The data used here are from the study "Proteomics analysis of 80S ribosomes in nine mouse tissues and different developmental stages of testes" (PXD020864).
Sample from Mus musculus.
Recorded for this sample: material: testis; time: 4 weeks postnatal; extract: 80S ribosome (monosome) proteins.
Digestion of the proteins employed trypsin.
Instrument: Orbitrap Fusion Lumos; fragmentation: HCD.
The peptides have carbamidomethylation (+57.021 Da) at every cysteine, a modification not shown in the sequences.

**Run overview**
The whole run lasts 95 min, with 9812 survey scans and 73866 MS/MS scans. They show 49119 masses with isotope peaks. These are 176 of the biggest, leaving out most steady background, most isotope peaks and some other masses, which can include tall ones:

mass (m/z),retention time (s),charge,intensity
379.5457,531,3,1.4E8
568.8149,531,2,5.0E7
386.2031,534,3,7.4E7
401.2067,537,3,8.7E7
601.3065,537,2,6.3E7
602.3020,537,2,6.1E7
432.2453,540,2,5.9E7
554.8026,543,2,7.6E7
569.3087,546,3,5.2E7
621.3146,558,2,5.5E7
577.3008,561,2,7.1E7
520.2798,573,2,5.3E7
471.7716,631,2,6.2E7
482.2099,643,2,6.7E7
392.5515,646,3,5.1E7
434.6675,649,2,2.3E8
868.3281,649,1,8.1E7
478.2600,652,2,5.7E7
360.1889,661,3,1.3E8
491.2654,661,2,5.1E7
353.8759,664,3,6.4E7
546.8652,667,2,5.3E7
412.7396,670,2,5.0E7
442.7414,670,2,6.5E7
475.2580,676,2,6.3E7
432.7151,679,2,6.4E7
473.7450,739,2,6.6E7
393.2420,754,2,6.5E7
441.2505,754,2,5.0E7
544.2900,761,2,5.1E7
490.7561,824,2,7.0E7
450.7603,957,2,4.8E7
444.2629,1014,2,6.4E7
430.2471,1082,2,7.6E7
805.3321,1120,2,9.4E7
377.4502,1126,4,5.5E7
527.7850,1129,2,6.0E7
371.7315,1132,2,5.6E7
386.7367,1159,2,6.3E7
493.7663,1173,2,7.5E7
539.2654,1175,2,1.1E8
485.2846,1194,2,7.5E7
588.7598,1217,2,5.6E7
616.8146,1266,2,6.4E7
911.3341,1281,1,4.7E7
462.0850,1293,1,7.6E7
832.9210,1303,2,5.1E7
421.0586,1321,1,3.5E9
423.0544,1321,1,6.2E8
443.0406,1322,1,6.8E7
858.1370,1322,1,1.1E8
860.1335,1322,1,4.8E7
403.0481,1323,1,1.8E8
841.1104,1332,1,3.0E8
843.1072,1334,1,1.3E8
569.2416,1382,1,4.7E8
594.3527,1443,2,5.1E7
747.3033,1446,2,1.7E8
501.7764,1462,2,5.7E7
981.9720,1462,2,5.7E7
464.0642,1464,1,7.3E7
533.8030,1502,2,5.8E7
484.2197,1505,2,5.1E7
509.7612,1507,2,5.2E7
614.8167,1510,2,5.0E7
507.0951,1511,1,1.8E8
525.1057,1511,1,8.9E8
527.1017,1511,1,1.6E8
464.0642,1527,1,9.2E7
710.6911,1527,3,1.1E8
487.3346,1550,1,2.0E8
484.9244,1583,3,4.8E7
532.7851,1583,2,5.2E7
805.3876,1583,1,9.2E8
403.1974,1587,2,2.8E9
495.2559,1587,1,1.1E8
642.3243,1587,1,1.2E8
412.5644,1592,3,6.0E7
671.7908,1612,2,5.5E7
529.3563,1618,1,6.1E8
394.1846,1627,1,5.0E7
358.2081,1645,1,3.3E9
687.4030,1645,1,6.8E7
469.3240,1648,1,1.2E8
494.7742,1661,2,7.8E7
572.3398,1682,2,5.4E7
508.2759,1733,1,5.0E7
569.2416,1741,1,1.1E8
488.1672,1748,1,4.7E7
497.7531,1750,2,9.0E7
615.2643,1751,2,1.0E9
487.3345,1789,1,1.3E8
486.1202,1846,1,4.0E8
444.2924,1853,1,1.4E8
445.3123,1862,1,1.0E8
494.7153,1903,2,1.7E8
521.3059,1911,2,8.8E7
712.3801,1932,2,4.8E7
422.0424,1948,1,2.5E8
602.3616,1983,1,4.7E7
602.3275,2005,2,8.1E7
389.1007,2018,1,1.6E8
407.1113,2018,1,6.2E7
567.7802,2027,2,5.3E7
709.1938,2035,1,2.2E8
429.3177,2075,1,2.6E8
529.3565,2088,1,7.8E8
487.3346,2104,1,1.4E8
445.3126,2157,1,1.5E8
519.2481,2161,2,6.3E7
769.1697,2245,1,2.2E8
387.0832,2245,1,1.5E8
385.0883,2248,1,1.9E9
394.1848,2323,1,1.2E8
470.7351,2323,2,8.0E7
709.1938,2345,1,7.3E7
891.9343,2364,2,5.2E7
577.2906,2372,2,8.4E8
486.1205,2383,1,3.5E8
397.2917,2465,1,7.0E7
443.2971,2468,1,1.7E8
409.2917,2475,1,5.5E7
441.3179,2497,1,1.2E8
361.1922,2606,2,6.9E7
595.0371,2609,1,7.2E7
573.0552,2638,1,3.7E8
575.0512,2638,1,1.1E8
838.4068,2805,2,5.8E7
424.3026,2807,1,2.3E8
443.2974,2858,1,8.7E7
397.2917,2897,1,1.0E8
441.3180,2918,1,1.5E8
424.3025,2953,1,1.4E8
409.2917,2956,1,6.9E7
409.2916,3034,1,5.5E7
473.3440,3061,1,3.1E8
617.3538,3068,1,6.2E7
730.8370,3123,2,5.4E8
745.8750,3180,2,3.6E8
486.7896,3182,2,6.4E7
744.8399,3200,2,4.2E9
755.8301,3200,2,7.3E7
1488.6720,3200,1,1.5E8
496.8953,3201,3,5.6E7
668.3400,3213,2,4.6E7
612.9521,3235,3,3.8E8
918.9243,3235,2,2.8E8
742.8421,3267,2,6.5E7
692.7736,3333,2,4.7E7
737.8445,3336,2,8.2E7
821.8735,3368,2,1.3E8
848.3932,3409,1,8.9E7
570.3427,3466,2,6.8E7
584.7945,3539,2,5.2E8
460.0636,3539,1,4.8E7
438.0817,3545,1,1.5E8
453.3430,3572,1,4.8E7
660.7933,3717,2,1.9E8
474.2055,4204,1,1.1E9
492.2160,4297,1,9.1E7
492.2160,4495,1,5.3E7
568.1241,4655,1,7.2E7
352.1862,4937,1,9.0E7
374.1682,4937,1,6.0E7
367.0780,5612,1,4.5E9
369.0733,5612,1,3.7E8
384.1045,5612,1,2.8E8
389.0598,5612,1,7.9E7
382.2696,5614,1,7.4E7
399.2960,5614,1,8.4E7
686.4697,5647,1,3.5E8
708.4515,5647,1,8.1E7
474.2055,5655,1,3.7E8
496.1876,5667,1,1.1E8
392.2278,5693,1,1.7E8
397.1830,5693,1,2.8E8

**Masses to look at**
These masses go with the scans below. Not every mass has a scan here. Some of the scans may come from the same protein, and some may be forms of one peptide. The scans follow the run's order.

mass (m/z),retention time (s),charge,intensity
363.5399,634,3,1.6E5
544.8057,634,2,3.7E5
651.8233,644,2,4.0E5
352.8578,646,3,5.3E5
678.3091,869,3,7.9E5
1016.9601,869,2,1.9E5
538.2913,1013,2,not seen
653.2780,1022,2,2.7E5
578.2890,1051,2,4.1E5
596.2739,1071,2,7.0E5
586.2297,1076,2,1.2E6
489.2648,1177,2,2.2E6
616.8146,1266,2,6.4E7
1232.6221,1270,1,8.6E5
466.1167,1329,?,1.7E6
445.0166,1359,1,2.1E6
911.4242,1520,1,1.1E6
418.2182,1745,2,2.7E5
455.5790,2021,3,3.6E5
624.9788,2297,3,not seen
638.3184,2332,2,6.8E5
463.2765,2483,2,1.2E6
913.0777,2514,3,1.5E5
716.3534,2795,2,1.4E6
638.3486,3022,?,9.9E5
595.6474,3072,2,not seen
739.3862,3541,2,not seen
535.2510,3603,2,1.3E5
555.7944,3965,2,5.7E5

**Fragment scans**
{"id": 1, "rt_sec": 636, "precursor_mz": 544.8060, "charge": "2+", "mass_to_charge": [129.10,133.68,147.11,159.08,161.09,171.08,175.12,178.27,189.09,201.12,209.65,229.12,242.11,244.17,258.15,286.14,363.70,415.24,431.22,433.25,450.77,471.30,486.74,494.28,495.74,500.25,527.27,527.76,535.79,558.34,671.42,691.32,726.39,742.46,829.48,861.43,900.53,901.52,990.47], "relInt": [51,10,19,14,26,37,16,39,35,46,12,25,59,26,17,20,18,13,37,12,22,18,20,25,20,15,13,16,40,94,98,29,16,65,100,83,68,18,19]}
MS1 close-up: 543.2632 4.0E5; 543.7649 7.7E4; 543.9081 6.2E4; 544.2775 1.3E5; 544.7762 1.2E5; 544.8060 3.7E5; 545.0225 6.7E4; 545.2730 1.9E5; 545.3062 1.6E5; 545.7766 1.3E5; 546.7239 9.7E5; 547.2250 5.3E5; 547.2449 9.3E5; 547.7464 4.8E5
Marked peaks: {"129.10": "y1-H2O", "147.11": "y1", "159.08": "internal SA", "161.09": "a2", "171.08": "b2-H2O", "189.09": "b2", "201.12": "internal LS", "242.11": "b3-H2O", "244.17": "y2", "450.77": "y9++", "471.30": "y4", "494.28": "y10++", "558.34": "y5", "671.42": "y6", "742.46": "y7", "829.48": "y8", "900.53": "y9"}
Candidate peptides:
1. TSASALSARPK, 99%

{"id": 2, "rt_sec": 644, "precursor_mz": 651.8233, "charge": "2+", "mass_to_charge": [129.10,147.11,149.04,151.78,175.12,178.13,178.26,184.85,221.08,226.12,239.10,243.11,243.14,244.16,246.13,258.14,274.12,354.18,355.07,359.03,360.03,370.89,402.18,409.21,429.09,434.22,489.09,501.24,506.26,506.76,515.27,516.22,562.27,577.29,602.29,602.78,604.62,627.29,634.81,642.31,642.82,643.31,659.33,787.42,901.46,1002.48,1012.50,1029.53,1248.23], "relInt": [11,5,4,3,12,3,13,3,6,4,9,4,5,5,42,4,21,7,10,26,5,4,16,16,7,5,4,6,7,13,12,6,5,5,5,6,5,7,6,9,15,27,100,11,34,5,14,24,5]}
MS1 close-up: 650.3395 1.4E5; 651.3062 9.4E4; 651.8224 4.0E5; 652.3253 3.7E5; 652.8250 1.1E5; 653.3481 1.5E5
Marked peaks: {"175.12": "y1", "226.12": "internal PQ", "243.11": "internal QN", "243.14": "internal NK", "246.13": "a2", "274.12": "b2", "402.18": "b3", "434.22": "y3", "506.76": "y8-NH3++", "515.27": "y8++", "516.22": "b4", "562.27": "y4", "627.29": "b5-NH3", "642.31": "y5-NH3", "642.82": "precursor-H2O++", "643.31": "precursor-NH3++", "659.33": "y5", "787.42": "y6", "901.46": "y7", "1012.50": "y8-NH3", "1029.53": "y8"}
Candidate peptides:
1. CLQNKPQMQR, 99%

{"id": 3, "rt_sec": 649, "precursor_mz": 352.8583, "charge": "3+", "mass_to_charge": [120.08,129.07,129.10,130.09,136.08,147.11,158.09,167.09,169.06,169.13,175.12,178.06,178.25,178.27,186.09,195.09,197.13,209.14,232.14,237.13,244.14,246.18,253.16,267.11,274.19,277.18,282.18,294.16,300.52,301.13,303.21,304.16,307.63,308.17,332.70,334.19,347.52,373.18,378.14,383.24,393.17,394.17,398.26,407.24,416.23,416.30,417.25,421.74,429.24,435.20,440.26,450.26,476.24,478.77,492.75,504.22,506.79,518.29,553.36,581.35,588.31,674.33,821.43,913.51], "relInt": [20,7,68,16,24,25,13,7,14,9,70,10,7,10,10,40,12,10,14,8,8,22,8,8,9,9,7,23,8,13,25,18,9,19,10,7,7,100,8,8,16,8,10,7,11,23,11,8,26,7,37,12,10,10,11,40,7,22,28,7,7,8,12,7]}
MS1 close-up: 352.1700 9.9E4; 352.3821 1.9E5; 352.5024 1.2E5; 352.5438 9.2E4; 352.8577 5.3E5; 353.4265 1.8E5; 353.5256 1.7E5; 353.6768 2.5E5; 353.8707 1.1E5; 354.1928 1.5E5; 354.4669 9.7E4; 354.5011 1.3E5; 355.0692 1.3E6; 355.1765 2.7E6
Marked peaks: {"129.10": "y1-H2O", "130.09": "y1-NH3", "147.11": "y1", "246.18": "y2", "277.18": "y5++", "294.16": "internal GHV", "308.17": "internal LGH", "334.19": "y6-NH3++", "373.18": "b3", "383.24": "y3", "407.24": "internal LGHV", "440.26": "y4", "504.22": "b4", "674.33": "b6"}
Candidate peptides:
1. RTDMLGHVK, 99%

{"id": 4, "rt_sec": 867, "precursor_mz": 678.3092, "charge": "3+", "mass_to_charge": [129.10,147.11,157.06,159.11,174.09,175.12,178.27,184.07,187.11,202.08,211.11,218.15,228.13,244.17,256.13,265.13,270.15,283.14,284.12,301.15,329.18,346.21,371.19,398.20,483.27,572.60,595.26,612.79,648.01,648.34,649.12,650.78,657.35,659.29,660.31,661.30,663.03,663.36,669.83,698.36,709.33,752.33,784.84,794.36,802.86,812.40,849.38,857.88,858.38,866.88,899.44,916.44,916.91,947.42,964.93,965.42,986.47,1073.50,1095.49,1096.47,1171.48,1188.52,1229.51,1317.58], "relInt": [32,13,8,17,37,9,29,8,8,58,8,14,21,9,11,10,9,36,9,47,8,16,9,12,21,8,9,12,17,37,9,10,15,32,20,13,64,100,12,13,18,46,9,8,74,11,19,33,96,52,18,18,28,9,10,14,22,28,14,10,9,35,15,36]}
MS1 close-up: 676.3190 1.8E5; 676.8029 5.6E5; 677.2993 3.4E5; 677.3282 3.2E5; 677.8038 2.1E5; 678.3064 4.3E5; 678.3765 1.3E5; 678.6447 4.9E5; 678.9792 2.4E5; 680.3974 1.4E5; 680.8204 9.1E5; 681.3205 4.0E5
Marked peaks: {"129.10": "y1-H2O", "147.11": "y1", "159.11": "internal SV-CO", "174.09": "a2", "184.07": "b2-H2O", "187.11": "internal SV", "202.08": "b2", "218.15": "y2", "228.13": "internal VQ", "283.14": "b3-H2O", "284.12": "b3-NH3", "301.15": "b3", "329.18": "y3-NH3", "346.21": "y3", "483.27": "y4", "659.29": "y12++", "698.36": "y6", "752.33": "y14++", "794.36": "y15-NH3++", "802.86": "y15++", "812.40": "y7", "857.88": "y16-H2O++", "858.38": "y16-NH3++", "866.88": "y16++", "899.44": "y8", "916.44": "y17++", "986.47": "y9", "1073.50": "y10", "1188.52": "y11", "1317.58": "y12"}
Candidate peptides:
1. NSVQTSVEDSSSNSQHQAK, 99%

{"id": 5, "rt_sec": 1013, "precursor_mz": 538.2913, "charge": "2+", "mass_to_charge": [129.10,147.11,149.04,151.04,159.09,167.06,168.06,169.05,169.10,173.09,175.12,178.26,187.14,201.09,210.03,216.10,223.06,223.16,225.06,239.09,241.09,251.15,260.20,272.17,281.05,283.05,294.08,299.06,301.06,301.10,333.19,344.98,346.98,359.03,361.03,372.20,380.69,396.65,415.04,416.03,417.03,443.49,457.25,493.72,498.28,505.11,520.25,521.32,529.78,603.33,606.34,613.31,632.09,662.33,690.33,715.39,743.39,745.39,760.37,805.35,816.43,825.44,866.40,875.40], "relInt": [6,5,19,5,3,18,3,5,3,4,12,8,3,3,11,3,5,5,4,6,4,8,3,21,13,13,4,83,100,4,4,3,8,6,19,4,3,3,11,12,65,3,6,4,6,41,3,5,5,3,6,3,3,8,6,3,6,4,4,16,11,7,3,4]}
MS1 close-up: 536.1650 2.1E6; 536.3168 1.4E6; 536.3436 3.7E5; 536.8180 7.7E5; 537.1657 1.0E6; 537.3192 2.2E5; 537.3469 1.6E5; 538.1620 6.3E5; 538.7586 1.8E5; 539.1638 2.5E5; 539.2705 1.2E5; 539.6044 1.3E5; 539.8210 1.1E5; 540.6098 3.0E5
Marked peaks: {"129.10": "y1-H2O", "147.11": "y1", "159.09": "imm. W", "223.16": "a2", "251.15": "b2", "333.19": "y2", "372.20": "b6++", "529.78": "precursor-NH3++", "606.34": "b5", "715.39": "a6", "743.39": "b6", "825.44": "y6"}
Candidate peptides:
1. HLQNLHWK, 30%

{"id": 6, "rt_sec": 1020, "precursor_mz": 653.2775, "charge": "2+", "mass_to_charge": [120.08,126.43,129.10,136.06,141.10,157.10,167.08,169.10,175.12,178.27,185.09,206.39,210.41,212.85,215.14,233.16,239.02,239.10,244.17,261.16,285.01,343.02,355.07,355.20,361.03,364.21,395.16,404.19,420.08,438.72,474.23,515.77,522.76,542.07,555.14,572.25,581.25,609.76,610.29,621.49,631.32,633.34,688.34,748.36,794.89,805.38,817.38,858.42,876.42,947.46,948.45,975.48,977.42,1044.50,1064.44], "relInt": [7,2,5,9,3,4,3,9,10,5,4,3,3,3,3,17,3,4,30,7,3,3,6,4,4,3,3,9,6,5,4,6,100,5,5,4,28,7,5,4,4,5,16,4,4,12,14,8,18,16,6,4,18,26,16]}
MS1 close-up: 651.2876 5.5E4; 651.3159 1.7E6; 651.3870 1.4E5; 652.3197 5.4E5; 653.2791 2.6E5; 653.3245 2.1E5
Marked peaks: {"175.12": "y1", "404.19": "y4", "572.25": "y11-H2O++", "581.25": "y11++", "609.76": "y12++", "631.32": "y6", "688.34": "y7", "817.38": "y8", "977.42": "y9", "1064.44": "y10"}
Candidate peptides:
1. SGPSCEGNLGGDR, 99%

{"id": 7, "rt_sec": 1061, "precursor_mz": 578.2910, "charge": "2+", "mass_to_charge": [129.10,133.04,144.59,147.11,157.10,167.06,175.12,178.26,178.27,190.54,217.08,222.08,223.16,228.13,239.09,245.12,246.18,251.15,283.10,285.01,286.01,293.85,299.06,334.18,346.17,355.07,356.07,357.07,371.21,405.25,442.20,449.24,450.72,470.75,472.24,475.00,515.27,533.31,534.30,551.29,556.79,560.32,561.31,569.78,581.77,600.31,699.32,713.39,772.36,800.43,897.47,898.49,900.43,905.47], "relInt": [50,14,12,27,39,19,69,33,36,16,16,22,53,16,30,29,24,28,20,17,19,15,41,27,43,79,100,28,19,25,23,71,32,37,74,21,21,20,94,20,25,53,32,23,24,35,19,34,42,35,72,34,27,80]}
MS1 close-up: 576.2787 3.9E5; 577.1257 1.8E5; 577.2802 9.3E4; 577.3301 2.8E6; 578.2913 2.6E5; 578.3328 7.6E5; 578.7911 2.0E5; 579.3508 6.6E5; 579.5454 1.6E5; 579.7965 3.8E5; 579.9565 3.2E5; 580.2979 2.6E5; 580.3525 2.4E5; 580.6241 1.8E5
Marked peaks: {"175.12": "y1", "449.24": "y8++", "472.24": "y4", "569.78": "precursor-NH3++", "600.31": "y5", "713.39": "y6", "800.43": "y7", "897.47": "y8"}
Candidate peptides:
1. GSNPSLQPEAR, 99%

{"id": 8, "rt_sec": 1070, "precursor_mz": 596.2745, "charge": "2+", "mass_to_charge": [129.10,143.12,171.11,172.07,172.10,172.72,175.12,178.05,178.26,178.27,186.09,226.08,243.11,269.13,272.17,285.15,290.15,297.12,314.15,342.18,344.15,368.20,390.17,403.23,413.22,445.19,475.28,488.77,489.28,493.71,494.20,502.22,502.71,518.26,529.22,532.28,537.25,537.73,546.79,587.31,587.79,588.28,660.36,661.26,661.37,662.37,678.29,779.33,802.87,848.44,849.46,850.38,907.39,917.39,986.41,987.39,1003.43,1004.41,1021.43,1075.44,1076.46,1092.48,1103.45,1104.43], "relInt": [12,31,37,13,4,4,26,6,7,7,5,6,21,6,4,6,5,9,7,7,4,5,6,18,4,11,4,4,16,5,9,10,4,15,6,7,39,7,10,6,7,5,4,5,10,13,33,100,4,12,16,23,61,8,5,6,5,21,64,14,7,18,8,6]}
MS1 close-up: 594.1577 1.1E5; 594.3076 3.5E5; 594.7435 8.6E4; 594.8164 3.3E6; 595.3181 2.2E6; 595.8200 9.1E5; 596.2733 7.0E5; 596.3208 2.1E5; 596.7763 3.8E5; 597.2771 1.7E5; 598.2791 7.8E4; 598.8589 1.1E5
Marked peaks: {"143.12": "a2", "171.11": "b2", "172.07": "internal NG", "175.12": "y1", "186.09": "internal AN", "243.11": "internal ANG", "285.15": "b3", "290.15": "y2", "314.15": "internal ANGA", "342.18": "b4", "390.17": "y6++", "403.23": "y3", "413.22": "b5", "445.19": "y8-H2O++", "502.22": "y9-H2O++", "502.71": "y9-NH3++", "518.26": "y4", "537.73": "y10-H2O++", "661.26": "y5-NH3", "678.29": "y5", "779.33": "y6", "850.38": "y7", "907.39": "y8", "1003.43": "y9-H2O", "1004.41": "y9-NH3", "1021.43": "y9", "1075.44": "y10-NH3", "1092.48": "y10"}
Candidate peptides:
1. VANGATCDLDR, 99%

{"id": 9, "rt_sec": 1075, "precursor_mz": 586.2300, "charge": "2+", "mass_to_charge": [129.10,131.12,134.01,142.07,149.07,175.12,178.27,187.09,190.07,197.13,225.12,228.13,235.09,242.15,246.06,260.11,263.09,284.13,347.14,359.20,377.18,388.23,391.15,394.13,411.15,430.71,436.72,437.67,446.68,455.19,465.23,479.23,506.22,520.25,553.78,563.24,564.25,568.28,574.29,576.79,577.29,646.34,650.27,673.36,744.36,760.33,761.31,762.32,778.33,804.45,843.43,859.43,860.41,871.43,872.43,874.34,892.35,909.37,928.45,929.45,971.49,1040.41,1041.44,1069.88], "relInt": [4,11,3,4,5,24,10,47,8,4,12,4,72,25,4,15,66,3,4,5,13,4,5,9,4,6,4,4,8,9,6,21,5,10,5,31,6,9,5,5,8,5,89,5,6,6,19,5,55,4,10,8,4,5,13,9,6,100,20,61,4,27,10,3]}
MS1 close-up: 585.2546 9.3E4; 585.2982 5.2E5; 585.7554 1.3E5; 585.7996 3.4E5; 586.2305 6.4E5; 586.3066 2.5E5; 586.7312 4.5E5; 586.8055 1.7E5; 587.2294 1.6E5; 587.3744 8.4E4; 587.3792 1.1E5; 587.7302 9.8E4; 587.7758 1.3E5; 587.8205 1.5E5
Marked peaks: {"175.12": "y1", "235.09": "a2", "260.11": "internal MQ", "263.09": "b2", "347.14": "internal MQS", "377.18": "y3", "391.15": "internal MMQ", "394.13": "b3", "455.19": "y8++", "506.22": "y4", "563.24": "y5", "650.27": "y6", "760.33": "y7-H2O", "761.31": "y7-NH3", "778.33": "y7", "892.35": "y8-NH3", "909.37": "y8", "1040.41": "y9"}
Candidate peptides:
1. MMMQSGESDR, 99%
Further peaks fit a co-eluting peptide: IQAGEVSQPSR [z=2] - b2 242.15, y3 359.20, y5 574.29, y6 673.36, y8 859.43

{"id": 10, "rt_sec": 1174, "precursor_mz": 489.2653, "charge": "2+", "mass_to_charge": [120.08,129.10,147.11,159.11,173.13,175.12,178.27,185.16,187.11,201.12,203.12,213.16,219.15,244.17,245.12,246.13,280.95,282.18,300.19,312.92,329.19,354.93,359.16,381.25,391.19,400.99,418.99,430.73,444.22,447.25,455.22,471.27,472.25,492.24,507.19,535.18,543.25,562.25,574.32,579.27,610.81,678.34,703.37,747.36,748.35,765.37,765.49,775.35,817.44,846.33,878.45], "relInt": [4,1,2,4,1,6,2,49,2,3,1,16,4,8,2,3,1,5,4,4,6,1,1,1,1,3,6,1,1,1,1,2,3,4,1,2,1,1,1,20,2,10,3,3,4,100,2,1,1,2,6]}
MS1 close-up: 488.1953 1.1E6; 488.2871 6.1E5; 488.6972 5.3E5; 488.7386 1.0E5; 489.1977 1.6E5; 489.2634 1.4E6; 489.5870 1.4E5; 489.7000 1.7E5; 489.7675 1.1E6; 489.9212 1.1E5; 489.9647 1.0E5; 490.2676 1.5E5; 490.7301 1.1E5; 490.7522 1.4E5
Marked peaks: {"159.11": "internal SV-CO", "173.13": "internal IS-CO", "175.12": "y1", "185.16": "a2", "187.11": "internal SV", "201.12": "internal IS", "213.16": "b2", "282.18": "b3-H2O", "300.19": "b3", "381.25": "b4-H2O", "391.19": "y3", "430.73": "y8-H2O++", "492.24": "y4", "562.25": "y5-NH3", "579.27": "y5", "678.34": "y6", "747.36": "y7-H2O", "748.35": "y7-NH3", "765.37": "y7", "878.45": "y8"}
Candidate peptides:
1. VISVSTSER, 99%

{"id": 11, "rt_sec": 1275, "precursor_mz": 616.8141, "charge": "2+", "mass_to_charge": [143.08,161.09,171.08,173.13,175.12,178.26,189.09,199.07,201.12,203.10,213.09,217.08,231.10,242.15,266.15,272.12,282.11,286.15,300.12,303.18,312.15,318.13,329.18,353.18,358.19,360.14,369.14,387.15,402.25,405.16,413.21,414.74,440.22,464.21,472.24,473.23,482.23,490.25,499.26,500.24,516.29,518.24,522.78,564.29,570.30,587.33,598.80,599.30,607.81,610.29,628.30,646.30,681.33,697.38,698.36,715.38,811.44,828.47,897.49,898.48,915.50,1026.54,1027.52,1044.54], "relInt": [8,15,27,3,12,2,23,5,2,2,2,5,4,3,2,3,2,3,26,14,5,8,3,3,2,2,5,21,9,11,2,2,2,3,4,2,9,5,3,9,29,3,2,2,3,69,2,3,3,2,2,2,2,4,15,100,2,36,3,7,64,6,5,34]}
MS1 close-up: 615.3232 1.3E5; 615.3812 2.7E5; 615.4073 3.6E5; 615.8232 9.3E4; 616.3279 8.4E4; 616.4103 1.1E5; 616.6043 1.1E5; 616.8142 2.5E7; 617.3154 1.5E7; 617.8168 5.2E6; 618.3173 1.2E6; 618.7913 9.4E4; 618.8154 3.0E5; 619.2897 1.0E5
Marked peaks: {"161.09": "a2", "171.08": "b2-H2O", "173.13": "internal SL-CO", "175.12": "y1", "189.09": "b2", "199.07": "internal ES-H2O", "201.12": "internal SL", "203.10": "internal TE-CO", "213.09": "internal TE-H2O", "217.08": "internal ES", "231.10": "internal TE", "242.15": "internal LQ", "286.15": "y2-NH3", "300.12": "b3-H2O", "303.18": "y2", "318.13": "b3", "329.18": "internal SLQ", "358.19": "y6++", "387.15": "b4-H2O", "402.25": "y3", "405.16": "b4", "414.74": "y7++", "490.25": "a5", "499.26": "y4-NH3", "500.24": "b5-H2O", "516.29": "y4", "518.24": "b5", "522.78": "y9++", "564.29": "y10-H2O++", "570.30": "y5-NH3", "587.33": "y5", "607.81": "precursor-H2O++", "628.30": "b6-H2O", "646.30": "b6", "698.36": "y6-NH3", "715.38": "y6", "811.44": "y7-NH3", "828.47": "y7", "897.49": "y8-H2O", "898.48": "y8-NH3", "915.50": "y8", "1026.54": "y9-H2O", "1027.52": "y9-NH3", "1044.54": "y9"}
Candidate peptides:
1. STESLQANVQR, 99%

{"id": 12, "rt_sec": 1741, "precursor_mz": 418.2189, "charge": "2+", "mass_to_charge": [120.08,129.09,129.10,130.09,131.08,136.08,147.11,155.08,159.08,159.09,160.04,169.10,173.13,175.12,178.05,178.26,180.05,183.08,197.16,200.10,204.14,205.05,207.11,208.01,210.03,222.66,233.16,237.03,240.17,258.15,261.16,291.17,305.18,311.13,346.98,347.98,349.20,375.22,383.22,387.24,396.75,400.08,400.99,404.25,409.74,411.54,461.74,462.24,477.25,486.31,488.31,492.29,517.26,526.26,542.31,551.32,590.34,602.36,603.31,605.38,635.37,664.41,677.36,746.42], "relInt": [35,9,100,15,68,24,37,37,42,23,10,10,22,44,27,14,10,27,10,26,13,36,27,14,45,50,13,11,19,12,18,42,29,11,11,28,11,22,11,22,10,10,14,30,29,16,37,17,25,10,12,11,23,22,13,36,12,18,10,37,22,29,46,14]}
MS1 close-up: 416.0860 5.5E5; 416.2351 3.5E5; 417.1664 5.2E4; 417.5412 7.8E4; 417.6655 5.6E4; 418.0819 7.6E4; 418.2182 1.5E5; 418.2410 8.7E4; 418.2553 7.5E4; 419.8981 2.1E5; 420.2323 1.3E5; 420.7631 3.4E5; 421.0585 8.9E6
Marked peaks: {"129.10": "y1-H2O", "130.09": "y1-NH3", "131.08": "a2", "147.11": "y1", "159.08": "b2", "159.09": "imm. W", "204.14": "y2", "291.17": "y3", "477.25": "y4", "590.34": "y5", "677.36": "y6"}
Candidate peptides:
1. SASLWSGK, 99%

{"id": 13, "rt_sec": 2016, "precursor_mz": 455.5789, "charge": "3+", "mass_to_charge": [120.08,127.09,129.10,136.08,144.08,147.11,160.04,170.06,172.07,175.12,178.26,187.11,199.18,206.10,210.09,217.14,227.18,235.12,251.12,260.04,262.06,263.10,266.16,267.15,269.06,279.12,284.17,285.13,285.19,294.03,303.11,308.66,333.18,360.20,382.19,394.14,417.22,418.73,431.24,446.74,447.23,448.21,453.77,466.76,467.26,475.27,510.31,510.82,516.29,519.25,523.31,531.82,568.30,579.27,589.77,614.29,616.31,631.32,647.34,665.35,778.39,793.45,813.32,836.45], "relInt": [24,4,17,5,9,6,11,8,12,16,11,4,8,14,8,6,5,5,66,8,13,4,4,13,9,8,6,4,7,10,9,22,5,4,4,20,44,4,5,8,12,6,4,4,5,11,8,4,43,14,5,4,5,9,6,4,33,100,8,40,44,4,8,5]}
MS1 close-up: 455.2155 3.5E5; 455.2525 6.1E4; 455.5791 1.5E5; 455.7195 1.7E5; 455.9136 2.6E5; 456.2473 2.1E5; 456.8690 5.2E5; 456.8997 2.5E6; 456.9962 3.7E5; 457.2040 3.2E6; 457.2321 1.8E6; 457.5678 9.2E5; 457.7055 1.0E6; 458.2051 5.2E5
Marked peaks: {"120.08": "imm. F", "129.10": "y1-H2O", "144.08": "a2", "147.11": "y1", "172.07": "b2", "266.16": "y2-H2O", "267.15": "y2-NH3", "284.17": "y2", "303.11": "b3", "333.18": "y5++", "382.19": "internal PHF", "418.73": "y6++", "431.24": "y3", "466.76": "y7-NH3++", "475.27": "y7++", "519.25": "internal PHFH", "523.31": "y8-NH3++", "531.82": "y8++", "568.30": "y4", "665.35": "y5", "836.45": "y6"}
Candidate peptides:
1. NGMILK[+43.0058]PHFHK, 90%

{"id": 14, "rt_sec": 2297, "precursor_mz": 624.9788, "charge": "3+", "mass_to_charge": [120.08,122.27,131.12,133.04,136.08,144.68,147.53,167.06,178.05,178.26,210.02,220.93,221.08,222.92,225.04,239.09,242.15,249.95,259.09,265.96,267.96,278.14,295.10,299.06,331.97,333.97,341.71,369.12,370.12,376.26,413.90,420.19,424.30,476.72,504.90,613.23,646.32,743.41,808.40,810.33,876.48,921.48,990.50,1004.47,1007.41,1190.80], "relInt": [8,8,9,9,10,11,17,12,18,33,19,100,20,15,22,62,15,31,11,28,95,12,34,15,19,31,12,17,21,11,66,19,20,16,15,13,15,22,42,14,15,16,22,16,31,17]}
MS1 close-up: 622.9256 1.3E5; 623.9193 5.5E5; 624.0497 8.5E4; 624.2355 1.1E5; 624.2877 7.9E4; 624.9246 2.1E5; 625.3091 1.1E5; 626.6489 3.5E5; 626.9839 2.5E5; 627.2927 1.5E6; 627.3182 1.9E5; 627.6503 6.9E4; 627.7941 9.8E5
Marked peaks: {"133.04": "imm. C(cam)", "136.08": "imm. Y", "242.15": "b3", "420.19": "b7++", "476.72": "b8++", "808.40": "y7", "921.48": "y8"}
Candidate peptides:
1. LGAHYHCIICSATITR, 90%

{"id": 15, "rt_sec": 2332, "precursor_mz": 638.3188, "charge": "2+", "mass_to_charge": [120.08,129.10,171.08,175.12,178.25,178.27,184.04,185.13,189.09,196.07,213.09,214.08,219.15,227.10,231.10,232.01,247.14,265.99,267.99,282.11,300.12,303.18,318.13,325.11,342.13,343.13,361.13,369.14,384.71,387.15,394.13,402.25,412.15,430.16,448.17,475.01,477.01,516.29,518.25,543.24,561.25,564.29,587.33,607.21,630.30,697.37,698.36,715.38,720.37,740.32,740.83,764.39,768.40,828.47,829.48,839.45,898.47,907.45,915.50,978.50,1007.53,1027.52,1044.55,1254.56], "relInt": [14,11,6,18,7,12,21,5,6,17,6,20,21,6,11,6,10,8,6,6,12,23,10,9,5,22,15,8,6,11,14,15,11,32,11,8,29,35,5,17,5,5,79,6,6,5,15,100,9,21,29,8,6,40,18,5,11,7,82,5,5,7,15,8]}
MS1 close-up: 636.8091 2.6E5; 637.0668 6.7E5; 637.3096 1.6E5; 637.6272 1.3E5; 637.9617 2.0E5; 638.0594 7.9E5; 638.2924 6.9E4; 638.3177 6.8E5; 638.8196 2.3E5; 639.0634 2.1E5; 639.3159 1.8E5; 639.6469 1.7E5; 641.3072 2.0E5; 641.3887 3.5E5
Relative to scan 11, this peptide measures about 43.01 Da heavier. Shared peaks include scan 11's y2, y3, y4, y5, y6, y7, y8 and y9. Moved by the same mass: scan 11's b3 to 361.13, b4 to 448.17, b5 to 561.25.
Marked peaks: {"175.12": "y1", "213.09": "internal TE-H2O", "214.08": "b2-H2O", "231.10": "internal TE", "300.12": "internal TES-H2O", "303.18": "y2", "318.13": "internal TES", "343.13": "b3-H2O", "361.13": "b3", "402.25": "y3", "430.16": "b4-H2O", "448.17": "b4", "516.29": "y4", "543.24": "b5-H2O", "561.25": "b5", "587.33": "y5", "698.36": "y6-NH3", "715.38": "y6", "828.47": "y7", "898.47": "y8-NH3", "915.50": "y8", "1027.52": "y9-NH3", "1044.55": "y9"}
Candidate peptides:
1. [+43.0058]-STESLQANVQR, 90%

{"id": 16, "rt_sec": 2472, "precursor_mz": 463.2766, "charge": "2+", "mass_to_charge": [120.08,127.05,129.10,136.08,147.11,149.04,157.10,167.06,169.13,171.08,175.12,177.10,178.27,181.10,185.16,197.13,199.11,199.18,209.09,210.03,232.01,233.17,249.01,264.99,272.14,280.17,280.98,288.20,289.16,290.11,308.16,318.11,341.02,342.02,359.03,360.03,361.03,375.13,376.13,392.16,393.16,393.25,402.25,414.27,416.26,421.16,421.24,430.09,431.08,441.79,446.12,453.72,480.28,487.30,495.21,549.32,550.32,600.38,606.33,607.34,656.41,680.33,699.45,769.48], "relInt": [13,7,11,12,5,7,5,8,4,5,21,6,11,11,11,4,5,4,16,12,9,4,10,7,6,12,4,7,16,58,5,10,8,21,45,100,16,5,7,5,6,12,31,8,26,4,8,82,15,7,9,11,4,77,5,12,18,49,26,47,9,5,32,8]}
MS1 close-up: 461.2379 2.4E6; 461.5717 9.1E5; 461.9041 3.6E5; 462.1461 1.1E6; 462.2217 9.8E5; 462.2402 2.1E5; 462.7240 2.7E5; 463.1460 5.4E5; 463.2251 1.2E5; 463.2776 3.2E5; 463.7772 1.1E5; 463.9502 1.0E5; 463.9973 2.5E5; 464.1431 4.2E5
Marked peaks: {"175.12": "y1", "199.11": "a2", "209.09": "b2-H2O", "288.20": "y2", "308.16": "b3-H2O", "416.26": "y3", "421.24": "b4-H2O", "487.30": "y4", "600.38": "y5", "699.45": "y6"}
Candidate peptides:
1. EPVLAQLR, 99%

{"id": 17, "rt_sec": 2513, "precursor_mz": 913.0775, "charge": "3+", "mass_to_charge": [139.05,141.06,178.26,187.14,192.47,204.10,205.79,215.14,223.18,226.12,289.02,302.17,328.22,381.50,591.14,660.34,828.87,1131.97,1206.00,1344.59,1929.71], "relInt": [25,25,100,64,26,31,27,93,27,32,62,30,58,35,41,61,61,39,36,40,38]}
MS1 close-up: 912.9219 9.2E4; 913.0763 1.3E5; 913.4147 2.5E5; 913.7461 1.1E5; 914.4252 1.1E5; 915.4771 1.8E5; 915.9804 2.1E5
Marked peaks: {"187.14": "a2", "215.14": "b2", "328.22": "b3", "828.87": "y15++", "1131.97": "y20++", "1344.59": "y12"}
Candidate peptides:
1. TLIFESECTPQSQCSTHAPSNTNK, 90%

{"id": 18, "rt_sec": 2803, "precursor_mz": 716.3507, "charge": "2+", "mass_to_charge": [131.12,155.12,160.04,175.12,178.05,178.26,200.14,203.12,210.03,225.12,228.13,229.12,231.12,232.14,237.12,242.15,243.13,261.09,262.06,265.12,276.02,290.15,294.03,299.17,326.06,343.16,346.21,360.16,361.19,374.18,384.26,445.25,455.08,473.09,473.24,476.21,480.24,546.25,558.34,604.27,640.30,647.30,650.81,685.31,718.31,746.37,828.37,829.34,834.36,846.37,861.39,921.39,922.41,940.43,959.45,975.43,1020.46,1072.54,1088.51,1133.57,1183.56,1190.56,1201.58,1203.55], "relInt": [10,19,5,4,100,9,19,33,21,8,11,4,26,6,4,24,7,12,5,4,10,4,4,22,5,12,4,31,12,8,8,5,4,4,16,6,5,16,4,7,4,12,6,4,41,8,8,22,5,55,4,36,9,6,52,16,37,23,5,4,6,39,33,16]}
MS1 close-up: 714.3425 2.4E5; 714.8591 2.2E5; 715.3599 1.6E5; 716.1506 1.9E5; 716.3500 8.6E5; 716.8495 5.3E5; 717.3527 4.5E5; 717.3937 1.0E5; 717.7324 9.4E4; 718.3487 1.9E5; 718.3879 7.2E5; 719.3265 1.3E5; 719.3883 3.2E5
Marked peaks: {"175.12": "y1", "203.12": "a2", "231.12": "b2", "232.14": "y2", "360.16": "b3", "361.19": "y3", "374.18": "internal MEL", "445.25": "a4", "473.24": "b4", "476.21": "y4", "480.24": "y8++", "604.27": "y5", "718.31": "y6", "828.37": "y7-H2O", "829.34": "y7-NH3", "846.37": "y7", "959.45": "y8", "1072.54": "y9", "1183.56": "y10-H2O", "1201.58": "y10"}
Candidate peptides:
1. VMELLQNQDEGR, 99%

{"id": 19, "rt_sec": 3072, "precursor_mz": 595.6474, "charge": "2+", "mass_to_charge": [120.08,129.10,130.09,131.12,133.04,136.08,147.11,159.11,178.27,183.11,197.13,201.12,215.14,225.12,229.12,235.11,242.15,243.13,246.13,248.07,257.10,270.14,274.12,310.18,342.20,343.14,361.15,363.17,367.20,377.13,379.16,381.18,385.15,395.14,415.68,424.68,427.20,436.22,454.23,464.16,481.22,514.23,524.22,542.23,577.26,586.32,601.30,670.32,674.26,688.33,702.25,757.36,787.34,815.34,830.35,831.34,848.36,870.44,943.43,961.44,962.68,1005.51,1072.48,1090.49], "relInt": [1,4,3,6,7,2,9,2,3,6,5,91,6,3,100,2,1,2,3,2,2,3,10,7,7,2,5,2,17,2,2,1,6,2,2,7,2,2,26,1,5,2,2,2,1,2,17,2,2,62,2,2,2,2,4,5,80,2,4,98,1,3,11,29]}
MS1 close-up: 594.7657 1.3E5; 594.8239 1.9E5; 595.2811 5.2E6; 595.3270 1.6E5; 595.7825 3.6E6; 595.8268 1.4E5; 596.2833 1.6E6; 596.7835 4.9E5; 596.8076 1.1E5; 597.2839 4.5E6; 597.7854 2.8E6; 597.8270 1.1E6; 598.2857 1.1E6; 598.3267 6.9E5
Marked peaks: no assignments
Candidate peptides: no confident match
Some peaks fit a peptide that may have been co-isolated: VELCSFSGYK [z=2] - y1 147.11, b2 229.12, y2 310.18, b3 342.20, y3 367.20, y4 454.23, y5 601.30, y6 688.33, y7 848.36, y8 961.44, y9 1090.49

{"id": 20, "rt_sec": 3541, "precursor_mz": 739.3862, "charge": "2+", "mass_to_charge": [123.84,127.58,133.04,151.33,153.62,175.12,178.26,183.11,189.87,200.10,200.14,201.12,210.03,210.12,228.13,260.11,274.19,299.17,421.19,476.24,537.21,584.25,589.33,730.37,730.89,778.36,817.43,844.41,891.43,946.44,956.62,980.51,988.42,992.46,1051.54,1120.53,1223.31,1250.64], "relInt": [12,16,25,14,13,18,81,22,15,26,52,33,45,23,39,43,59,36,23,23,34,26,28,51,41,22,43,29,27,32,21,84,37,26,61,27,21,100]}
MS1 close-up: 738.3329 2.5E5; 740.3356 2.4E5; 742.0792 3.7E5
Marked peaks: {"175.12": "y1", "183.11": "internal LS-H2O", "200.10": "internal AQ", "200.14": "a2", "201.12": "internal LS", "210.12": "b2-H2O", "228.13": "b2", "274.19": "y2", "299.17": "b3", "476.24": "y4", "589.33": "y5", "730.37": "precursor-H2O++", "817.43": "y7", "980.51": "y8", "1051.54": "y9", "1250.64": "y11"}
Candidate peptides:
1. QVAQAYEVLSDVR, 99%

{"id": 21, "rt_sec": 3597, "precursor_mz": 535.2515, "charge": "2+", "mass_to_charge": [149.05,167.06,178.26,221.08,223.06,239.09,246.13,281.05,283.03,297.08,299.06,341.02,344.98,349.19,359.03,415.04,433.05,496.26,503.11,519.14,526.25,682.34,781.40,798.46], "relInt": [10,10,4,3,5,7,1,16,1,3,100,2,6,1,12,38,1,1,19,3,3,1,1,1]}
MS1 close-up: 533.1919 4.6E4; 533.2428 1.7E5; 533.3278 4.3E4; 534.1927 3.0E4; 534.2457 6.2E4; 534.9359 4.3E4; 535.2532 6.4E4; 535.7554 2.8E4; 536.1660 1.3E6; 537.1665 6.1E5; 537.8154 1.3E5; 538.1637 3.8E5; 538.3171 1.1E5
Marked peaks: {"349.19": "y3", "496.26": "y4", "526.25": "precursor-H2O++", "682.34": "y5", "781.40": "y6"}
Candidate peptides:
1. QCVWFAMK, 90%

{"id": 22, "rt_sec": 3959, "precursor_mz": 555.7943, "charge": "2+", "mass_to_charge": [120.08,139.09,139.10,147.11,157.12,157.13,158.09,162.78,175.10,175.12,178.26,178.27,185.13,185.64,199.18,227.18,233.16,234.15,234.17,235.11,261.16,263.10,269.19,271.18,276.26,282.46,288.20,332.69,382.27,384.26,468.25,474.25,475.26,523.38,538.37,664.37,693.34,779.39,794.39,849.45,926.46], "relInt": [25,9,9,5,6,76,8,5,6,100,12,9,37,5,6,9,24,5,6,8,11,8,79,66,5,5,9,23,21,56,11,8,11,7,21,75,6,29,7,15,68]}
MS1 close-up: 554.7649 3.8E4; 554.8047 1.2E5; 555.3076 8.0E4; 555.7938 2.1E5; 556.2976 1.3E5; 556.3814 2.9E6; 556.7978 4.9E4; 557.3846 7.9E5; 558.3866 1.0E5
Marked peaks: {"120.08": "imm. F", "147.11": "y1", "157.13": "a2", "185.13": "b2", "234.15": "y2", "332.69": "y6++", "468.25": "y4", "664.37": "y6", "779.39": "y7", "926.46": "y8"}
Candidate peptides:
1. ALFDPVSFSK, 99%

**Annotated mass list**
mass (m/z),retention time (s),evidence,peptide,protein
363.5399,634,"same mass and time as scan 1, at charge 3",TSASALSARPK,Ddx20
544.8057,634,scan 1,TSASALSARPK,Ddx20
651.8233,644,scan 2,CLQNKPQMQR,Adam32
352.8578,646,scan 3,RTDMLGHVK,Trmt1l
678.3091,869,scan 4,NSVQTSVEDSSSNSQHQAK,Ddx20
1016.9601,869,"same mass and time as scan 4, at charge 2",NSVQTSVEDSSSNSQHQAK,Ddx20
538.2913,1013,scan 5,HLQNLHWK (only a guess),"Trmt1l, if the peptide is right"
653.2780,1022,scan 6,SGPSCEGNLGGDR,Rbmyf9 (or a close relative)
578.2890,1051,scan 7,GSNPSLQPEAR,Lrrc37
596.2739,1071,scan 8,VANGATCDLDR,Adam32
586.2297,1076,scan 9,MMMQSGESDR,Slc25a31
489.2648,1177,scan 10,VISVSTSER,Edc4
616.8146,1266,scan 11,STESLQANVQR,Rpl13
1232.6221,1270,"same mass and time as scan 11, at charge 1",STESLQANVQR,Rpl13
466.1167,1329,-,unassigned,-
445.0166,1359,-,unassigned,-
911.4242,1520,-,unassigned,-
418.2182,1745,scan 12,SASLWSGK,Adam32
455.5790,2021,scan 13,NGMILK[+43.0058]PHFHK,Rpl13
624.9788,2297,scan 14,LGAHYHCIICSATITR,Trmt1l
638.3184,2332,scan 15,[+43.0058]-STESLQANVQR,Rpl13
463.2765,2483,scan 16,EPVLAQLR,Edc4
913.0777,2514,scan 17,TLIFESECTPQSQCSTHAPSNTNK,Trmt1l
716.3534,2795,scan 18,VMELLQNQDEGR,Edc4
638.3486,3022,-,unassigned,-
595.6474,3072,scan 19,unassigned,-
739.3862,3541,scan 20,QVAQAYEVLSDVR,Dnajb3
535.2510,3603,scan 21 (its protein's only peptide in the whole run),QCVWFAMK,Cst8 (rests on one peptide)
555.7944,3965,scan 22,ALFDPVSFSK,Slc25a31

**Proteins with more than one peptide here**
- Scans 1 and 4: 2 peptides of Probable ATP-dependent RNA helicase DDX20 (Ddx20, Q9JJY4). These scans cover residues 500-510 and 548-566 of its 825 residues.
- Scans 2, 8 and 12: 3 peptides of Disintegrin and metalloproteinase domain-containing protein 32 (Adam32, Q8K410). These scans cover residues 379-388, 602-612 and 667-674 of its 754 residues.
- Scans 3, 14 and 17: 3 peptides of tRNA (guanine(27)-N(2))-dimethyltransferase (Trmt1l, A2RSY6). These scans cover residues 177-201 and 557-580 of its 728 residues. Scan 5 may belong here too.
- Scans 9 and 22: 2 peptides of ADP/ATP translocase 4 (Slc25a31, Q3V132). These scans cover residues 14-23 and 251-260 of its 320 residues.
- Scans 10, 16 and 18: 3 peptides of Enhancer of mRNA-decapping protein 4 (Edc4, Q3UJB9). These scans cover residues 161-169, 433-444 and 1173-1180 of its 1406 residues.
- Scans 11, 13 and 15: 2 peptides of Large ribosomal subunit protein eL13 (Rpl13, P47963). These scans cover residues 6-16 and 106-116 of its 211 residues.